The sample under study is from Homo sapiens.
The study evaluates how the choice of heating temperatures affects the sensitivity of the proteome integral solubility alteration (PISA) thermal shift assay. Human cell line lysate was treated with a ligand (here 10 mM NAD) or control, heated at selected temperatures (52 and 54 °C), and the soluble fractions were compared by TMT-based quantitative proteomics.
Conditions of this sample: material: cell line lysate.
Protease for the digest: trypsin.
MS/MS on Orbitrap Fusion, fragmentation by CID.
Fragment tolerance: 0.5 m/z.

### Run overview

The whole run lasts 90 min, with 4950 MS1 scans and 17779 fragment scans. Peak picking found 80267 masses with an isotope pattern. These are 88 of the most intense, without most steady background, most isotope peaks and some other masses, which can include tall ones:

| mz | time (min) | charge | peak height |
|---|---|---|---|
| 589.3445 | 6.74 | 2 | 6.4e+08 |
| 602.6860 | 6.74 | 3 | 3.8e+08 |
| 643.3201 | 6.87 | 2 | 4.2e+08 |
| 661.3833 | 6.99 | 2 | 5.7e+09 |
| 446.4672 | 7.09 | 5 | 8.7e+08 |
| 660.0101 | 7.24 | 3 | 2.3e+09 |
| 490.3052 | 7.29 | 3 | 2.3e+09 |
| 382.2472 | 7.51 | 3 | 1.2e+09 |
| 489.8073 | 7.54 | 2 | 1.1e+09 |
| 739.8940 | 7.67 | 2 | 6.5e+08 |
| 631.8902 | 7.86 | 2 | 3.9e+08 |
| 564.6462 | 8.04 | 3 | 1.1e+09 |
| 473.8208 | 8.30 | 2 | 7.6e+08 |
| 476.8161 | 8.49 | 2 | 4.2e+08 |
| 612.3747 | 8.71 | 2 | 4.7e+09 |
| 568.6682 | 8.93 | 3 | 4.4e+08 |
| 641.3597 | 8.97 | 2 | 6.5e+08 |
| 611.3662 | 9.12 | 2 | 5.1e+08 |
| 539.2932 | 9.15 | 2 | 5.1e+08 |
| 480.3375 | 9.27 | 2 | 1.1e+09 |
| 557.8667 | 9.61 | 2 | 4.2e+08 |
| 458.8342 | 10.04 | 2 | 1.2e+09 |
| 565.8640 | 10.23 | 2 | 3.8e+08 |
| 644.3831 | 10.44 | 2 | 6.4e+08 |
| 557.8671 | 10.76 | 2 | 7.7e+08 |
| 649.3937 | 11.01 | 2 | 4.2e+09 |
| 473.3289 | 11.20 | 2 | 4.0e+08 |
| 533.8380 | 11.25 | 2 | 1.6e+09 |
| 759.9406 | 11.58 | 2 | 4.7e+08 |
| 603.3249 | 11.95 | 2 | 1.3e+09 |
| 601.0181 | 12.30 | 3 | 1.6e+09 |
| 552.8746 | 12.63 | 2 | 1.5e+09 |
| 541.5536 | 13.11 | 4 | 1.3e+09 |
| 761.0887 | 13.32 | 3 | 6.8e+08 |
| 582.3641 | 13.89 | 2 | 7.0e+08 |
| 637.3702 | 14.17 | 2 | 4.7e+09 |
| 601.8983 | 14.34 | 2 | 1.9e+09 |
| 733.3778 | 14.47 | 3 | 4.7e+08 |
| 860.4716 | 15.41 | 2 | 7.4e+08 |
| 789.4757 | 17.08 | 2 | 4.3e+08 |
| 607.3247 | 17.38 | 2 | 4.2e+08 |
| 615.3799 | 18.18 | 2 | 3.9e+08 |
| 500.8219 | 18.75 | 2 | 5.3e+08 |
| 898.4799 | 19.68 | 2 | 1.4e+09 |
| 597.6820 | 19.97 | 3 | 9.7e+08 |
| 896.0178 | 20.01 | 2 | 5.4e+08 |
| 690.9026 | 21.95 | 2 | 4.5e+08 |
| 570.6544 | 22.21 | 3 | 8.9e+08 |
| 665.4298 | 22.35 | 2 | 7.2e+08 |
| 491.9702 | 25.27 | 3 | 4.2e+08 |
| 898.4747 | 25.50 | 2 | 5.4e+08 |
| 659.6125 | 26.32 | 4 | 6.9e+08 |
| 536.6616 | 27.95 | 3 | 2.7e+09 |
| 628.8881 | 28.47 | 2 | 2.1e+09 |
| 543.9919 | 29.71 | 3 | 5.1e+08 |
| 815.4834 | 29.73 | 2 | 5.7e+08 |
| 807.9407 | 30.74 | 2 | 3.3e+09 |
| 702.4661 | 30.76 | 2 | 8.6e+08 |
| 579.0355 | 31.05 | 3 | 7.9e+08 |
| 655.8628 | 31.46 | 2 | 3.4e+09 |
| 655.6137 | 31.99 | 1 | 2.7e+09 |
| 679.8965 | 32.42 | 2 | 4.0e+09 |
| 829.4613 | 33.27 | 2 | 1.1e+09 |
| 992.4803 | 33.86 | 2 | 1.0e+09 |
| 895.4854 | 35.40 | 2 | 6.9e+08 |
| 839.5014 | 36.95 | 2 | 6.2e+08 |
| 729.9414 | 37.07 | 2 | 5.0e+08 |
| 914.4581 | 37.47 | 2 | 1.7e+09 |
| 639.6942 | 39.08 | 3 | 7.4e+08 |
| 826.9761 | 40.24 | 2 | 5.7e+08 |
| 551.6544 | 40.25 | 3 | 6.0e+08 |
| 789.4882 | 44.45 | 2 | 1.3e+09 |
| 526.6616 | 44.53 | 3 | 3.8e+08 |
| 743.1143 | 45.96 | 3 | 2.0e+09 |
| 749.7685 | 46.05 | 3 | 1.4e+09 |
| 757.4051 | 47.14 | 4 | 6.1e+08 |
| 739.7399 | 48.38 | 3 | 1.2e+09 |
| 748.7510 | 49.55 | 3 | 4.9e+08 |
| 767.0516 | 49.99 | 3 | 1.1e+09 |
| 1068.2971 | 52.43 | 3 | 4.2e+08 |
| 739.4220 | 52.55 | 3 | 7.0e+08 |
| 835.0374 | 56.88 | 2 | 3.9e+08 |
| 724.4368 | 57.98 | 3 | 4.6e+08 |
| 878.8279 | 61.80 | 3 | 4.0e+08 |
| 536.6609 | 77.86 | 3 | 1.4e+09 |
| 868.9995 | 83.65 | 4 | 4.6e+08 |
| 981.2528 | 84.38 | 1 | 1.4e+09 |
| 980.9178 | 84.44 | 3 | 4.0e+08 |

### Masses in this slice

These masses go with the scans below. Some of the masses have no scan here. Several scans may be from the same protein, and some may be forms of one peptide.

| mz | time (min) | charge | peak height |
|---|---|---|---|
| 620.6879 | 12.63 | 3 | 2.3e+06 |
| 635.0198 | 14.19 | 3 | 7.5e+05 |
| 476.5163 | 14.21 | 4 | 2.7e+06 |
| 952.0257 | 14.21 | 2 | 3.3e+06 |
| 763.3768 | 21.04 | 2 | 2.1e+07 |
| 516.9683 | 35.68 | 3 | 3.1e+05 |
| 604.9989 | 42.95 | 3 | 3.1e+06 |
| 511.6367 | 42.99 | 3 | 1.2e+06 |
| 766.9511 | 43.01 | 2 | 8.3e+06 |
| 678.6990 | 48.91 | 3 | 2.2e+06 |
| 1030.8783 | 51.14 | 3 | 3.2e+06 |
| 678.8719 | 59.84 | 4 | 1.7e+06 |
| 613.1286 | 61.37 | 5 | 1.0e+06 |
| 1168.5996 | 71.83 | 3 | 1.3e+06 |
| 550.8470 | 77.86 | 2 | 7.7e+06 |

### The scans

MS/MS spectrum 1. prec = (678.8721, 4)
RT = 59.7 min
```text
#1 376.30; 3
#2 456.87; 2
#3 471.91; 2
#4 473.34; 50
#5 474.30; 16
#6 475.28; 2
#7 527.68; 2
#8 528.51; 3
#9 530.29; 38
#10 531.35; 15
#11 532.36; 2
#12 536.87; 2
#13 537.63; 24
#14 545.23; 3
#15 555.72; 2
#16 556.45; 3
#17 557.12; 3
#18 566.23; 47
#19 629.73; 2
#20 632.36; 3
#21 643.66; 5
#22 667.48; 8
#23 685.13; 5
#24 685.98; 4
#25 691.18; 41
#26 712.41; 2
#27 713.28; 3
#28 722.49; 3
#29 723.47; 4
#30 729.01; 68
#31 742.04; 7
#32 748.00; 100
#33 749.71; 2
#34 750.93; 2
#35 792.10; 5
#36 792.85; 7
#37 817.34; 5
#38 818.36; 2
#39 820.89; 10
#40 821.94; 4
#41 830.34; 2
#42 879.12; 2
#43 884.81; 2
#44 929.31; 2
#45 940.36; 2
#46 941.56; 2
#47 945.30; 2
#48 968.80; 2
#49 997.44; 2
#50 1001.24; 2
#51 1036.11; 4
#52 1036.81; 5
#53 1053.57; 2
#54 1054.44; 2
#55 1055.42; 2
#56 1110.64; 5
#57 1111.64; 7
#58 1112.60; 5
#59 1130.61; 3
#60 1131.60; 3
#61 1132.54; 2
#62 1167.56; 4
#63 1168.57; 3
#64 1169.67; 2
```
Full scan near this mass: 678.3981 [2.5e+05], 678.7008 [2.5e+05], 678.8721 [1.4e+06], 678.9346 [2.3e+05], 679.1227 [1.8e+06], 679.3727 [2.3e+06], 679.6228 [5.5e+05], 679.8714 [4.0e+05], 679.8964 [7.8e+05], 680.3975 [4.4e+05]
Peptide matches: {"(+229.16)-MALSGQQQGPPVAEMMLALGPK(+229.16)": "90%"}
Assignments: 376.30 (y1); 473.34 (y2); 474.30 (y2 isotope); 530.29 (y3); 531.35 (y3 isotope); 537.63 (b8^2); 632.36 (b4); 712.41 (b12^2); 748.00 (b13^2); 792.10 (y13^2); 817.34 (b6); 818.36 (b6 isotope); 820.89 (y14^2); 1130.61 (b9)

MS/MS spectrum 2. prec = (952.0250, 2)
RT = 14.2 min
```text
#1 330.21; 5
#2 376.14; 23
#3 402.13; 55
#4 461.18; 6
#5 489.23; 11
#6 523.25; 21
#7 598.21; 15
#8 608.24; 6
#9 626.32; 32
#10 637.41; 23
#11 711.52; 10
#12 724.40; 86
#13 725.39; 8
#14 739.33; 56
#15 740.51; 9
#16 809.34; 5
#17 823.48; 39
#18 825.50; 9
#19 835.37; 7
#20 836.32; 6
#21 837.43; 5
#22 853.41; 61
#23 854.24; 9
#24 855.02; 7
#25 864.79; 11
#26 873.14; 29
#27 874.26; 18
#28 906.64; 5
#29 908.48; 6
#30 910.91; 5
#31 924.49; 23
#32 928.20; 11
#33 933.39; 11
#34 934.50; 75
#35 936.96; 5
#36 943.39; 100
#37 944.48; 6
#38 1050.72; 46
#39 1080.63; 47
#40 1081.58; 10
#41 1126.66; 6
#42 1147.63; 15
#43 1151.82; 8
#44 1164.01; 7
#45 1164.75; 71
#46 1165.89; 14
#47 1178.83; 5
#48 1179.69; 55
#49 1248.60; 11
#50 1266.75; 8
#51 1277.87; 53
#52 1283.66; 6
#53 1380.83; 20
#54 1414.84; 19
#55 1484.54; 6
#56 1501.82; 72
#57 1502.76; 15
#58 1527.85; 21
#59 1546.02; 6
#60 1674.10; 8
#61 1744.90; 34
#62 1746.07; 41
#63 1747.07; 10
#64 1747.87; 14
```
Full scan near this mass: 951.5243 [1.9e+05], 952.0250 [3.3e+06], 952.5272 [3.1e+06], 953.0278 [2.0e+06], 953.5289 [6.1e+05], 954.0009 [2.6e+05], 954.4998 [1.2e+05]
Peptide matches: {"(+229.16)-GDSHLNVQVSNFK(+229.16)": "99%"}
Assignments: 376.14 (y1); 402.13 (b2); 461.18 (a3); 489.23 (b3); 523.25 (y2); 598.21 (a4); 608.24 (b4-H2O); 626.32 (b4); 637.41 (y3); 711.52 (a5); 724.40 (y4); 725.39 (y4 isotope); 739.33 (b5); 740.51 (b5 isotope); 809.34 (y12^2); 823.48 (y5); 825.50 (a6); 835.37 (b6-H2O); 853.41 (b6); 854.24 (b6 isotope); 924.49 (a7); 934.50 (b7-H2O or y6-NH3); 943.39 (precursor-H2O^2); 1050.72 (y7); 1080.63 (b8); 1081.58 (b8 isotope); 1147.63 (y8-NH3); 1164.75 (y8); 1165.89 (y8 isotope); 1179.69 (b9); 1248.60 (b10-H2O); 1266.75 (b10); 1277.87 (y9); 1380.83 (b11); 1414.84 (y10); 1501.82 (y11); 1502.76 (y11 isotope); 1527.85 (b12)

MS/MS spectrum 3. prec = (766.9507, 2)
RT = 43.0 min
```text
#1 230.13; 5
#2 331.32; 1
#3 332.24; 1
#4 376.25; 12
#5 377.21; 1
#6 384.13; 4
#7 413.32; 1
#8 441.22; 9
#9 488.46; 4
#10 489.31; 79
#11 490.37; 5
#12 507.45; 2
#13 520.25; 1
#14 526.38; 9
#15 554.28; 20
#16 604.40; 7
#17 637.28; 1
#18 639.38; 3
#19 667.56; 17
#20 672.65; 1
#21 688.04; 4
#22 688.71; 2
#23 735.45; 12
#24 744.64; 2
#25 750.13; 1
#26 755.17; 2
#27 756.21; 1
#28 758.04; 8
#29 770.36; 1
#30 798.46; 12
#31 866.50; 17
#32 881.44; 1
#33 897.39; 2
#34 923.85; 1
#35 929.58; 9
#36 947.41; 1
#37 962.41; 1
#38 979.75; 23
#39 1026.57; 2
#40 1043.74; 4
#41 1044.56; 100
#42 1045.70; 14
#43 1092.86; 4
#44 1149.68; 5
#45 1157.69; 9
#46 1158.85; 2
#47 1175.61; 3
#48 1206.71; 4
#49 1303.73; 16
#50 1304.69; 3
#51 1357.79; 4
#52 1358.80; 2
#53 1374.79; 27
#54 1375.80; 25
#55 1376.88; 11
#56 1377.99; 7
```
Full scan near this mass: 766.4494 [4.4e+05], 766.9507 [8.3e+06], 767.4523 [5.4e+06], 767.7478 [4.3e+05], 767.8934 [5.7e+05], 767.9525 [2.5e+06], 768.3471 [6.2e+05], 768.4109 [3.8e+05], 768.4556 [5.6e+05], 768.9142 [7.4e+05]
Peptide matches: {"(+229.16)-PGGILMMDLK(+229.16)": "99%"}
Assignments: 376.25 (y1); 377.21 (y1 isotope); 384.13 (b2); 413.32 (a3); 441.22 (b3); 489.31 (y2); 526.38 (a4); 554.28 (b4); 604.40 (y3); 639.38 (a5); 667.56 (b5); 735.45 (y4); 758.04 (precursor-H2O^2); 798.46 (b6); 866.50 (y5); 929.58 (b7); 979.75 (y6); 1026.57 (b8-H2O); 1044.56 (b8); 1045.70 (b8 isotope); 1149.68 (y8); 1157.69 (b9); 1158.85 (b9 isotope); 1206.71 (y9)

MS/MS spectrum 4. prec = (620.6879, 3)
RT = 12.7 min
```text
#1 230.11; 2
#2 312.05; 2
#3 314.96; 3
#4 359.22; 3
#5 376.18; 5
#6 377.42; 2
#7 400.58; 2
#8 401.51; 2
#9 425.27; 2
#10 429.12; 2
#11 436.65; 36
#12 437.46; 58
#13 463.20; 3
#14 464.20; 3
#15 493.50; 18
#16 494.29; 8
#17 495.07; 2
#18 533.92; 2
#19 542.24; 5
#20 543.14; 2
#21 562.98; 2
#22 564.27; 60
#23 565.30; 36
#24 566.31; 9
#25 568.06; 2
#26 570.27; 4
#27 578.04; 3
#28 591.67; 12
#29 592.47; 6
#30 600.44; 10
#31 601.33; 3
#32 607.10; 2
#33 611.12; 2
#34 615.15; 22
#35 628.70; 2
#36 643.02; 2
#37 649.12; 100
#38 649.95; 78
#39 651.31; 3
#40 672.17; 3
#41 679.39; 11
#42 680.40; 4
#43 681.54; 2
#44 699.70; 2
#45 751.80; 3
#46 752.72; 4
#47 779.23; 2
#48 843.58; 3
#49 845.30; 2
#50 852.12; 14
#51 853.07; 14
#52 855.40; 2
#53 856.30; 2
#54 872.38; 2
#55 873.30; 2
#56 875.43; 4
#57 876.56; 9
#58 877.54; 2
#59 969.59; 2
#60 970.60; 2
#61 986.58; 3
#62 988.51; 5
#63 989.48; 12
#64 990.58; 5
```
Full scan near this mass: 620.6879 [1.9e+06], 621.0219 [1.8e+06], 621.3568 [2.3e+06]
Peptide matches: {"(+229.16)-EIREDLPVN(+0.98)TSK(+229.16)": "95%"}
Assignments: 376.18 (y1); 436.65 (b5^2); 463.20 (y2); 493.50 (b6^2); 564.27 (y3); 591.67 (b8^2); 600.44 (a3); 649.12 (b9^2); 679.39 (y4); 680.40 (y4 isotope); 855.40 (b5-NH3); 872.38 (b5); 873.30 (b5 isotope); 875.43 (y6); 988.51 (y7)

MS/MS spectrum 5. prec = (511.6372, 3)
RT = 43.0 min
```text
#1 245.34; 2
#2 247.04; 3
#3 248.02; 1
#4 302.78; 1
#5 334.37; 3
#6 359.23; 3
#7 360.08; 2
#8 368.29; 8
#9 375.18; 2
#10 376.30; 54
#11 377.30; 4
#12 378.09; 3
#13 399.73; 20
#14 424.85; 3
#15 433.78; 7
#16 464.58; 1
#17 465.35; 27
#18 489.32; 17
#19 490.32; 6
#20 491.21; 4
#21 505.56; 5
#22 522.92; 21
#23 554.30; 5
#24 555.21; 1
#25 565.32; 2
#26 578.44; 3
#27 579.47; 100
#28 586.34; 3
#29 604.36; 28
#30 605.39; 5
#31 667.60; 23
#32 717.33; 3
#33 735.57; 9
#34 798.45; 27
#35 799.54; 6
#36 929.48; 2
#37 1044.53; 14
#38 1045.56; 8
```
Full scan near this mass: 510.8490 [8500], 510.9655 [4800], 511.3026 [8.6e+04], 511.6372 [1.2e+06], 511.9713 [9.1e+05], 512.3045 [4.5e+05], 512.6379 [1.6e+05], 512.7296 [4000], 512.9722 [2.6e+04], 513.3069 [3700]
The same neutral mass as scan 3, in a different charge state and at about the same time. Shared peaks include that scan's b5, b6, b7, b8, y1, y2, y3 and y4.
Peptide matches: {"(+229.16)-PGGILMMDLK(+229.16)": "99%"}
Assignments: 334.37 (b5^2); 359.23 (y1-NH3); 368.29 (y4^2); 376.30 (y1); 377.30 (y1 isotope); 399.73 (b6^2); 424.85 (y5-H2O^2); 433.78 (y5^2); 465.35 (b7^2); 489.32 (y2); 522.92 (b8^2); 554.30 (b4); 555.21 (b4 isotope); 579.47 (b9^2); 586.34 (y3-H2O); 604.36 (y3); 605.39 (y3 isotope); 667.60 (b5); 717.33 (y4-H2O); 735.57 (y4); 798.45 (b6); 799.54 (b6 isotope); 929.48 (b7); 1044.53 (b8); 1045.56 (b8 isotope)

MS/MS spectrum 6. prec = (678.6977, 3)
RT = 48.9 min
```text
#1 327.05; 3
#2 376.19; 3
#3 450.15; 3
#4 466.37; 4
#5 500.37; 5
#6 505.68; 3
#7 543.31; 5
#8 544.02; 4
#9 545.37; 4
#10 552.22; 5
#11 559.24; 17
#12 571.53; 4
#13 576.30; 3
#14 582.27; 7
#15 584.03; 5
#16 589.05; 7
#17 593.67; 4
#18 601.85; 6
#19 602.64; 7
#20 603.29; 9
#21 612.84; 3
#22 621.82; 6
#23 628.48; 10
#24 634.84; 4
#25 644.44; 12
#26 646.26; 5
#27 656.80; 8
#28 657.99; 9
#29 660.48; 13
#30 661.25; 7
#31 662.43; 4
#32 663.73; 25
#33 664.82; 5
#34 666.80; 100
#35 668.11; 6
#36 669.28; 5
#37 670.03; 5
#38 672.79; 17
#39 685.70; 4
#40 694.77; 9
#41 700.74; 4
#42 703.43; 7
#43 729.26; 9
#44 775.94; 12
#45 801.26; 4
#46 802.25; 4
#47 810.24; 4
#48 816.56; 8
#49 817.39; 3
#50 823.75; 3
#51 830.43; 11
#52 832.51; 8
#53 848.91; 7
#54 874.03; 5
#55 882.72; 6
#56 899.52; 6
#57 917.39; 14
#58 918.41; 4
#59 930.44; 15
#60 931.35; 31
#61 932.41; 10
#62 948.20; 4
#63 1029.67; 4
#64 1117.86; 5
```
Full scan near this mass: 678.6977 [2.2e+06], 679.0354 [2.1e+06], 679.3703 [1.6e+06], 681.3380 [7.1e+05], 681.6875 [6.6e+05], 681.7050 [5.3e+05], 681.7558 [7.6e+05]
Peptide matches: {"(+229.16)-LFVGGLDWSTTQET(-18.01)LR": "65%", "(+229.16)-LFVGGLDWSTTQE(-18.01)TLR": "10%", "(+229.16)-LFVGGLDWST(-18.01)TQETLR": "5%", "(+229.16)-LFVGGLDWSTT(-18.01)QETLR": "5%"}
Too few site-determining ions to place the modification firmly.
Assignments (best match): 500.37 (y4); 552.22 (y9^2); 559.24 (b8^2); 603.29 (b9^2); 628.48 (y5 or b4-H2O); 644.44 (b10-H2O^2); 646.26 (b4); 666.80 (y11^2); 672.79 (precursor-H2O^3); 694.77 (y12^2 or b11-H2O^2); 703.43 (b5); 729.26 (y6); 816.56 (b6); 817.39 (b6 isotope); 830.43 (y7); 917.39 (y8); 918.41 (y8 isotope); 930.44 (b15^2); 931.35 (b7); 932.41 (b7 isotope)

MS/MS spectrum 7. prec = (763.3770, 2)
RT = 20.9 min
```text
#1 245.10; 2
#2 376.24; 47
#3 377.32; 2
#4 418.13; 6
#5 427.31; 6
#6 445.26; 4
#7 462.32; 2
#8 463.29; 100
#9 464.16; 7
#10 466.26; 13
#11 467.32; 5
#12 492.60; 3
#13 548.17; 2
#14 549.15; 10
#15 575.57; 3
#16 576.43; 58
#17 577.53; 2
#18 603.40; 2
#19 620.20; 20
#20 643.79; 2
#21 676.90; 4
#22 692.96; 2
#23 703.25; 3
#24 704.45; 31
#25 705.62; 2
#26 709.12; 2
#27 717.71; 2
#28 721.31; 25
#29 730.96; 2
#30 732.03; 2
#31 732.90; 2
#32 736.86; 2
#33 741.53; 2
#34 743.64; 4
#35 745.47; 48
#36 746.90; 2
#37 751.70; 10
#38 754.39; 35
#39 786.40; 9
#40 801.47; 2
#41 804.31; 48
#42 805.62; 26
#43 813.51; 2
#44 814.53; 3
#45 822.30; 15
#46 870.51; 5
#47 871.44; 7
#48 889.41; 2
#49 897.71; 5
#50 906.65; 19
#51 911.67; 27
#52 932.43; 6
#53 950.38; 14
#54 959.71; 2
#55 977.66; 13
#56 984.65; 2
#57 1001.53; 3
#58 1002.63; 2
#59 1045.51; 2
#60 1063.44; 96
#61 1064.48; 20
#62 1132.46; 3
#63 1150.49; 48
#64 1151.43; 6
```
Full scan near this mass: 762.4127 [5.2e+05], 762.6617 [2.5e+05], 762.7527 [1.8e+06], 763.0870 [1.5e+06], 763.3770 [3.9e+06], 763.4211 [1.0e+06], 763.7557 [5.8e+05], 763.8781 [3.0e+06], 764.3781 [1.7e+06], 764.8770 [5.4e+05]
Peptide matches: {"(+42.01)-MDEMATTQISK(+229.16)": "99%"}
Assignments: 376.24 (y1); 377.32 (y1 isotope); 418.13 (b3); 445.26 (y2-H2O); 463.29 (y2); 464.16 (y2 isotope); 549.15 (b4); 576.43 (y3); 577.53 (y3 isotope); 620.20 (b5); 676.90 (y10^2); 703.25 (b6-H2O); 704.45 (y4); 705.62 (y4 isotope); 721.31 (b6); 754.39 (precursor-H2O^2); 804.31 (b7-H2O); 805.62 (y5); 822.30 (b7); 906.65 (y6); 932.43 (b8-H2O); 950.38 (b8); 977.66 (y7); 1063.44 (b9); 1064.48 (b9 isotope); 1132.46 (b10-H2O); 1150.49 (b10); 1151.43 (b10 isotope)

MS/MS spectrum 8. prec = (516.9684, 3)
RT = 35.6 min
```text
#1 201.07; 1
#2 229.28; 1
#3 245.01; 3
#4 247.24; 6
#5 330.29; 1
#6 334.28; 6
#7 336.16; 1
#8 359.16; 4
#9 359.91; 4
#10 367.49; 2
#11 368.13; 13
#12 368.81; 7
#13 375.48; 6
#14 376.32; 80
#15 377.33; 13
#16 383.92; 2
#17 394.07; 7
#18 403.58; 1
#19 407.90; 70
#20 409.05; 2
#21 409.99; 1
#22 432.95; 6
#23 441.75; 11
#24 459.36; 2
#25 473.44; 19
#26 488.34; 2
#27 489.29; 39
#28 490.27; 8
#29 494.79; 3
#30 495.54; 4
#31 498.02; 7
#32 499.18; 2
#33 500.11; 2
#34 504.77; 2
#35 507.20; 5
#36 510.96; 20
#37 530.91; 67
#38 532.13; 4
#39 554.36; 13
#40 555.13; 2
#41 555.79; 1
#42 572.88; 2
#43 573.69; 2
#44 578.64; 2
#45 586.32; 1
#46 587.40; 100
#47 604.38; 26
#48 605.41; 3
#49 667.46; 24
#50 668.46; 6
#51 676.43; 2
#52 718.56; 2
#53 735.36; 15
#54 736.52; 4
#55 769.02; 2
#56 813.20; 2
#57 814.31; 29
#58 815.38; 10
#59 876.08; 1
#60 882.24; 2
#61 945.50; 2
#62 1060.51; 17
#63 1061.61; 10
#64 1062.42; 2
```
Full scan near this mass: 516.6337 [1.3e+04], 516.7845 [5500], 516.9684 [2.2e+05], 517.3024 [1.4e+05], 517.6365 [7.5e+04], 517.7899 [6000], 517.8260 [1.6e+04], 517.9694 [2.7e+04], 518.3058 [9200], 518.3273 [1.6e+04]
Compared with scan 5, the neutral mass is about 15.99 Da heavier. The peaks in common include scan 5's b4, b5, b5^2, y1, y2, y3, y4 and y4^2. Shifted by that mass, divided by the ion's charge: scan 5's b6 to 814.31, b6^2 to 407.90, b7^2 to 473.44, b8 to 1060.51, b8^2 to 530.91.
Peptide matches: {"(+229.16)-PGGILM(+15.99)MDLK(+229.16)": "99%"}
Assignments: 334.28 (b5^2); 368.13 (y4^2); 376.32 (y1); 377.33 (y1 isotope); 407.90 (b6^2); 441.75 (y5^2); 473.44 (b7^2); 489.29 (y2); 490.27 (y2 isotope); 510.96 (precursor-H2O^3); 530.91 (b8^2); 554.36 (b4); 587.40 (b9^2); 604.38 (y3); 605.41 (y3 isotope); 667.46 (b5); 668.46 (b5 isotope); 735.36 (y4); 736.52 (y4 isotope); 814.31 (b6); 815.38 (b6 isotope); 1060.51 (b8); 1061.61 (b8 isotope)

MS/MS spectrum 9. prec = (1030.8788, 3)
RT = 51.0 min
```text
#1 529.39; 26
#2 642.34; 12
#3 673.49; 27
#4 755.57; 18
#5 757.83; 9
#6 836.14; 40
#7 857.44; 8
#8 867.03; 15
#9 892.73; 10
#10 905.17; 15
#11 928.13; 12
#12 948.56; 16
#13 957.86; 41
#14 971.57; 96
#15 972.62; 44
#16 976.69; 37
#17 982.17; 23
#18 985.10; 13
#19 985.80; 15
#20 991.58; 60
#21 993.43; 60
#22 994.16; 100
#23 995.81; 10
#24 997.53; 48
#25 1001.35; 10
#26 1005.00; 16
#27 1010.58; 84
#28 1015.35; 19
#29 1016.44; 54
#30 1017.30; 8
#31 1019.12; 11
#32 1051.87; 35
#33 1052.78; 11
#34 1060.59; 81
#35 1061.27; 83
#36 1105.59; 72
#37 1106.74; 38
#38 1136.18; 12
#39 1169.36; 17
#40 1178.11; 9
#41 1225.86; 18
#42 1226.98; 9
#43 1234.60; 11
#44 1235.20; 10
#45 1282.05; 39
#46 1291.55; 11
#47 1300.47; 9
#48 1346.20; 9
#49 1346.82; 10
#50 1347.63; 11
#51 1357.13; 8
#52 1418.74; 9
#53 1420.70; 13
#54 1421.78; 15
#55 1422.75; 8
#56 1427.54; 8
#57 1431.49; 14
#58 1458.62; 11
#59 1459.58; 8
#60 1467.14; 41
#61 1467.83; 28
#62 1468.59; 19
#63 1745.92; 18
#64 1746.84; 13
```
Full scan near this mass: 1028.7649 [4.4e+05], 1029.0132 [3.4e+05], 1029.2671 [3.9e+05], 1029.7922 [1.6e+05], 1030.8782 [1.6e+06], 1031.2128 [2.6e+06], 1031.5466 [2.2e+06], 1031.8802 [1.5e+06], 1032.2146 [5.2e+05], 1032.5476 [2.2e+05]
Peptide matches: {"(+229.16)-GIEILTDMSRPVELSDRETLLNSATT": "90%"}
Assignments: 529.39 (b3); 642.34 (b4); 673.49 (b10^2); 755.57 (b5); 757.83 (b18^3); 836.14 (b13^2); 867.03 (b21^3); 892.73 (b14^2); 905.17 (b22^3); 957.86 (b24^3); 971.57 (b7); 972.62 (b7 isotope); 991.58 (b25^3); 993.43 (b16^2); 1060.59 (y19^2); 1105.59 (y10); 1106.74 (y10 isotope); 1136.18 (b18^2); 1282.05 (y23^2); 1346.20 (y24^2); 1357.13 (b22^2); 1420.70 (y13); 1421.78 (y13 isotope); 1745.92 (y16); 1746.84 (y16 isotope)

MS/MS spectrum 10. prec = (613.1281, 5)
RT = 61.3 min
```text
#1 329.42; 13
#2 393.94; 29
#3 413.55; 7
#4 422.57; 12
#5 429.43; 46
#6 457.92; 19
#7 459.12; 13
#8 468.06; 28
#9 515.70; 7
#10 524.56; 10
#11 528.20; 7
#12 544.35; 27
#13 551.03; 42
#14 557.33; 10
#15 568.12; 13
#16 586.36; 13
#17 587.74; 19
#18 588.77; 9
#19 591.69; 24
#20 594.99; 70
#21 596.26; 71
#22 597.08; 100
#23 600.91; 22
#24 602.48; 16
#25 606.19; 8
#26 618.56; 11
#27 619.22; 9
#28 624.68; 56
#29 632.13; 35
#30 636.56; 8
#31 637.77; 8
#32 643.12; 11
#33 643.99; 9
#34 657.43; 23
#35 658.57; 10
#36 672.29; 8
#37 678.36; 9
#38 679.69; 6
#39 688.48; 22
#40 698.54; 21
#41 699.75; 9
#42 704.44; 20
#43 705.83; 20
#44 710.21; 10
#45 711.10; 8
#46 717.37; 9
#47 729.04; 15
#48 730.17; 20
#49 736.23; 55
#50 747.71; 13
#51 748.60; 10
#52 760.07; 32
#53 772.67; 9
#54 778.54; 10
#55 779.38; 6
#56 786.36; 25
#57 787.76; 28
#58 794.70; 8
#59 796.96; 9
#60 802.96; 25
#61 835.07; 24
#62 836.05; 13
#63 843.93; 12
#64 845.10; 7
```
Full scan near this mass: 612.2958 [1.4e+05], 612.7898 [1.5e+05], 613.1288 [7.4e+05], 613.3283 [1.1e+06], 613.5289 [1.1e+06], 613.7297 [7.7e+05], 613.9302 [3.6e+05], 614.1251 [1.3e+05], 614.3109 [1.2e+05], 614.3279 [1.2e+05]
Peptide matches: {"(+229.16)-AQDIEAGDGTTSVVIIAGSLLDSC(+57.02)T(-18.01)K(+229.16)": "65%"}
Assignments: 429.43 (b2); 544.35 (b3); 619.22 (y3); 632.13 (y10^2); 657.43 (b4); 658.57 (b4 isotope); 786.36 (b5); 794.70 (y13^2); 843.93 (b15^2 or y14^2)

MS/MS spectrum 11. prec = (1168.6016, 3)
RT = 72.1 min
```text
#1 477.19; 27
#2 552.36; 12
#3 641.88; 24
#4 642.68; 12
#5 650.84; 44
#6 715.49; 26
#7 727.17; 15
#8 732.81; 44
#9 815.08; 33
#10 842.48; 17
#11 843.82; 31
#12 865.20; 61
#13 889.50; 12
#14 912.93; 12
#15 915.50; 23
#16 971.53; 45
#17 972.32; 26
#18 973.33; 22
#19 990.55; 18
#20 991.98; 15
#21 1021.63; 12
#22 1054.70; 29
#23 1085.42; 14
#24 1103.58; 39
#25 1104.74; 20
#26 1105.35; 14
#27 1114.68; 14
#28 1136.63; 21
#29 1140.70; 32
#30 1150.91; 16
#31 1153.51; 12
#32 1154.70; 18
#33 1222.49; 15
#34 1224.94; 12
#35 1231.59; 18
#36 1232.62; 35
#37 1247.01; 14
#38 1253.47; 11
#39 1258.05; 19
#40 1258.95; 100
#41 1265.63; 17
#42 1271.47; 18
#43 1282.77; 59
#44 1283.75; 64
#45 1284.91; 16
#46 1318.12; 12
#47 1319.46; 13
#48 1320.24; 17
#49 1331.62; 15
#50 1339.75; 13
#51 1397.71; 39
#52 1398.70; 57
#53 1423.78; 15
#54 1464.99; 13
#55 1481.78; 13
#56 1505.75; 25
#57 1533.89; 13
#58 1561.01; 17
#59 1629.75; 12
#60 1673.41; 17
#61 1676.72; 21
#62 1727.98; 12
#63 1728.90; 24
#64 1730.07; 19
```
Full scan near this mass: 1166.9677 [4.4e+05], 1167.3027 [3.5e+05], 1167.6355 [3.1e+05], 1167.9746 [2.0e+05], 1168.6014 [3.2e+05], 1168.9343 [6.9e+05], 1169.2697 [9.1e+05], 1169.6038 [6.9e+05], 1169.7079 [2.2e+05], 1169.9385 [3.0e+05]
Peptide matches: {"(+229.16)-SALTIQFIQSYFVTDYDPTIEDSYTK(+229.16)": "99%"}
Assignments: 477.19 (y2); 641.88 (y9^2); 715.49 (b5); 815.08 (b12^2); 842.48 (y5); 915.50 (b14^2); 971.53 (y6); 990.55 (b7); 1103.58 (b8); 1104.74 (b8 isotope); 1231.59 (b9); 1258.05 (y19^2 or b20-H2O^2); 1265.63 (y9-NH3); 1282.77 (y9); 1331.62 (b21^2 or y20^2); 1397.71 (y10); 1423.78 (b23-H2O^2); 1481.78 (b11); 1561.01 (y11); 1727.98 (b13)

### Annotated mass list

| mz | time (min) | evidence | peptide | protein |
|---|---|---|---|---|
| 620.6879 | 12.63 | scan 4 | (+229.16)-EIREDLPVN(+0.98)TSK(+229.16) | MTDH |
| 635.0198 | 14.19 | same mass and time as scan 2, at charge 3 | (+229.16)-GDSHLNVQVSNFK(+229.16) | MTDH |
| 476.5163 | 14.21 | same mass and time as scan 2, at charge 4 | (+229.16)-GDSHLNVQVSNFK(+229.16) | MTDH |
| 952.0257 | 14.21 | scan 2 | (+229.16)-GDSHLNVQVSNFK(+229.16) | MTDH |
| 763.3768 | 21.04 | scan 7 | (+42.01)-MDEMATTQISK(+229.16) | PLS3 |
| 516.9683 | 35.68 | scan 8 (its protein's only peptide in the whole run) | (+229.16)-PGGILM(+15.99)MDLK(+229.16) | PON2 (rests on one peptide) |
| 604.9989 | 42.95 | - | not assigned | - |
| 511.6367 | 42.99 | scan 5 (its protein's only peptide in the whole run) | (+229.16)-PGGILMMDLK(+229.16) | PON2 (rests on one peptide) |
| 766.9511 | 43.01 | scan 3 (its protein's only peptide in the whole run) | (+229.16)-PGGILMMDLK(+229.16) | PON2 (rests on one peptide) |
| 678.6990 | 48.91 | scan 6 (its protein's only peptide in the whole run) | (+229.16)-LFVGGLDWSTTQET(-18.01)LR (site uncertain) | DAZAP1 (rests on one peptide) |
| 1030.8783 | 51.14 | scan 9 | (+229.16)-GIEILTDMSRPVELSDRETLLNSATT | CCT4 |
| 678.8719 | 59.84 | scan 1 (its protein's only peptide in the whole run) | (+229.16)-MALSGQQQGPPVAEMMLALGPK(+229.16) | EARS2 (rests on one peptide) |
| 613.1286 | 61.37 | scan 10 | (+229.16)-AQDIEAGDGTTSVVIIAGSLLDSC(+57.02)T(-18.01)K(+229.16) (uncertain) | CCT4, if the peptide is right |
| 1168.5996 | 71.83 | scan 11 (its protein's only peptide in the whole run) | (+229.16)-SALTIQFIQSYFVTDYDPTIEDSYTK(+229.16) | RRAS2 (rests on one peptide) |
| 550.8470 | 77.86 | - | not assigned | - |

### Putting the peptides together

- Scans 2 and 4: 2 peptides of Protein LYRIC (MTDH, Q86UE4). These scans cover residues 249-261 and 468-479 of its 582 residues.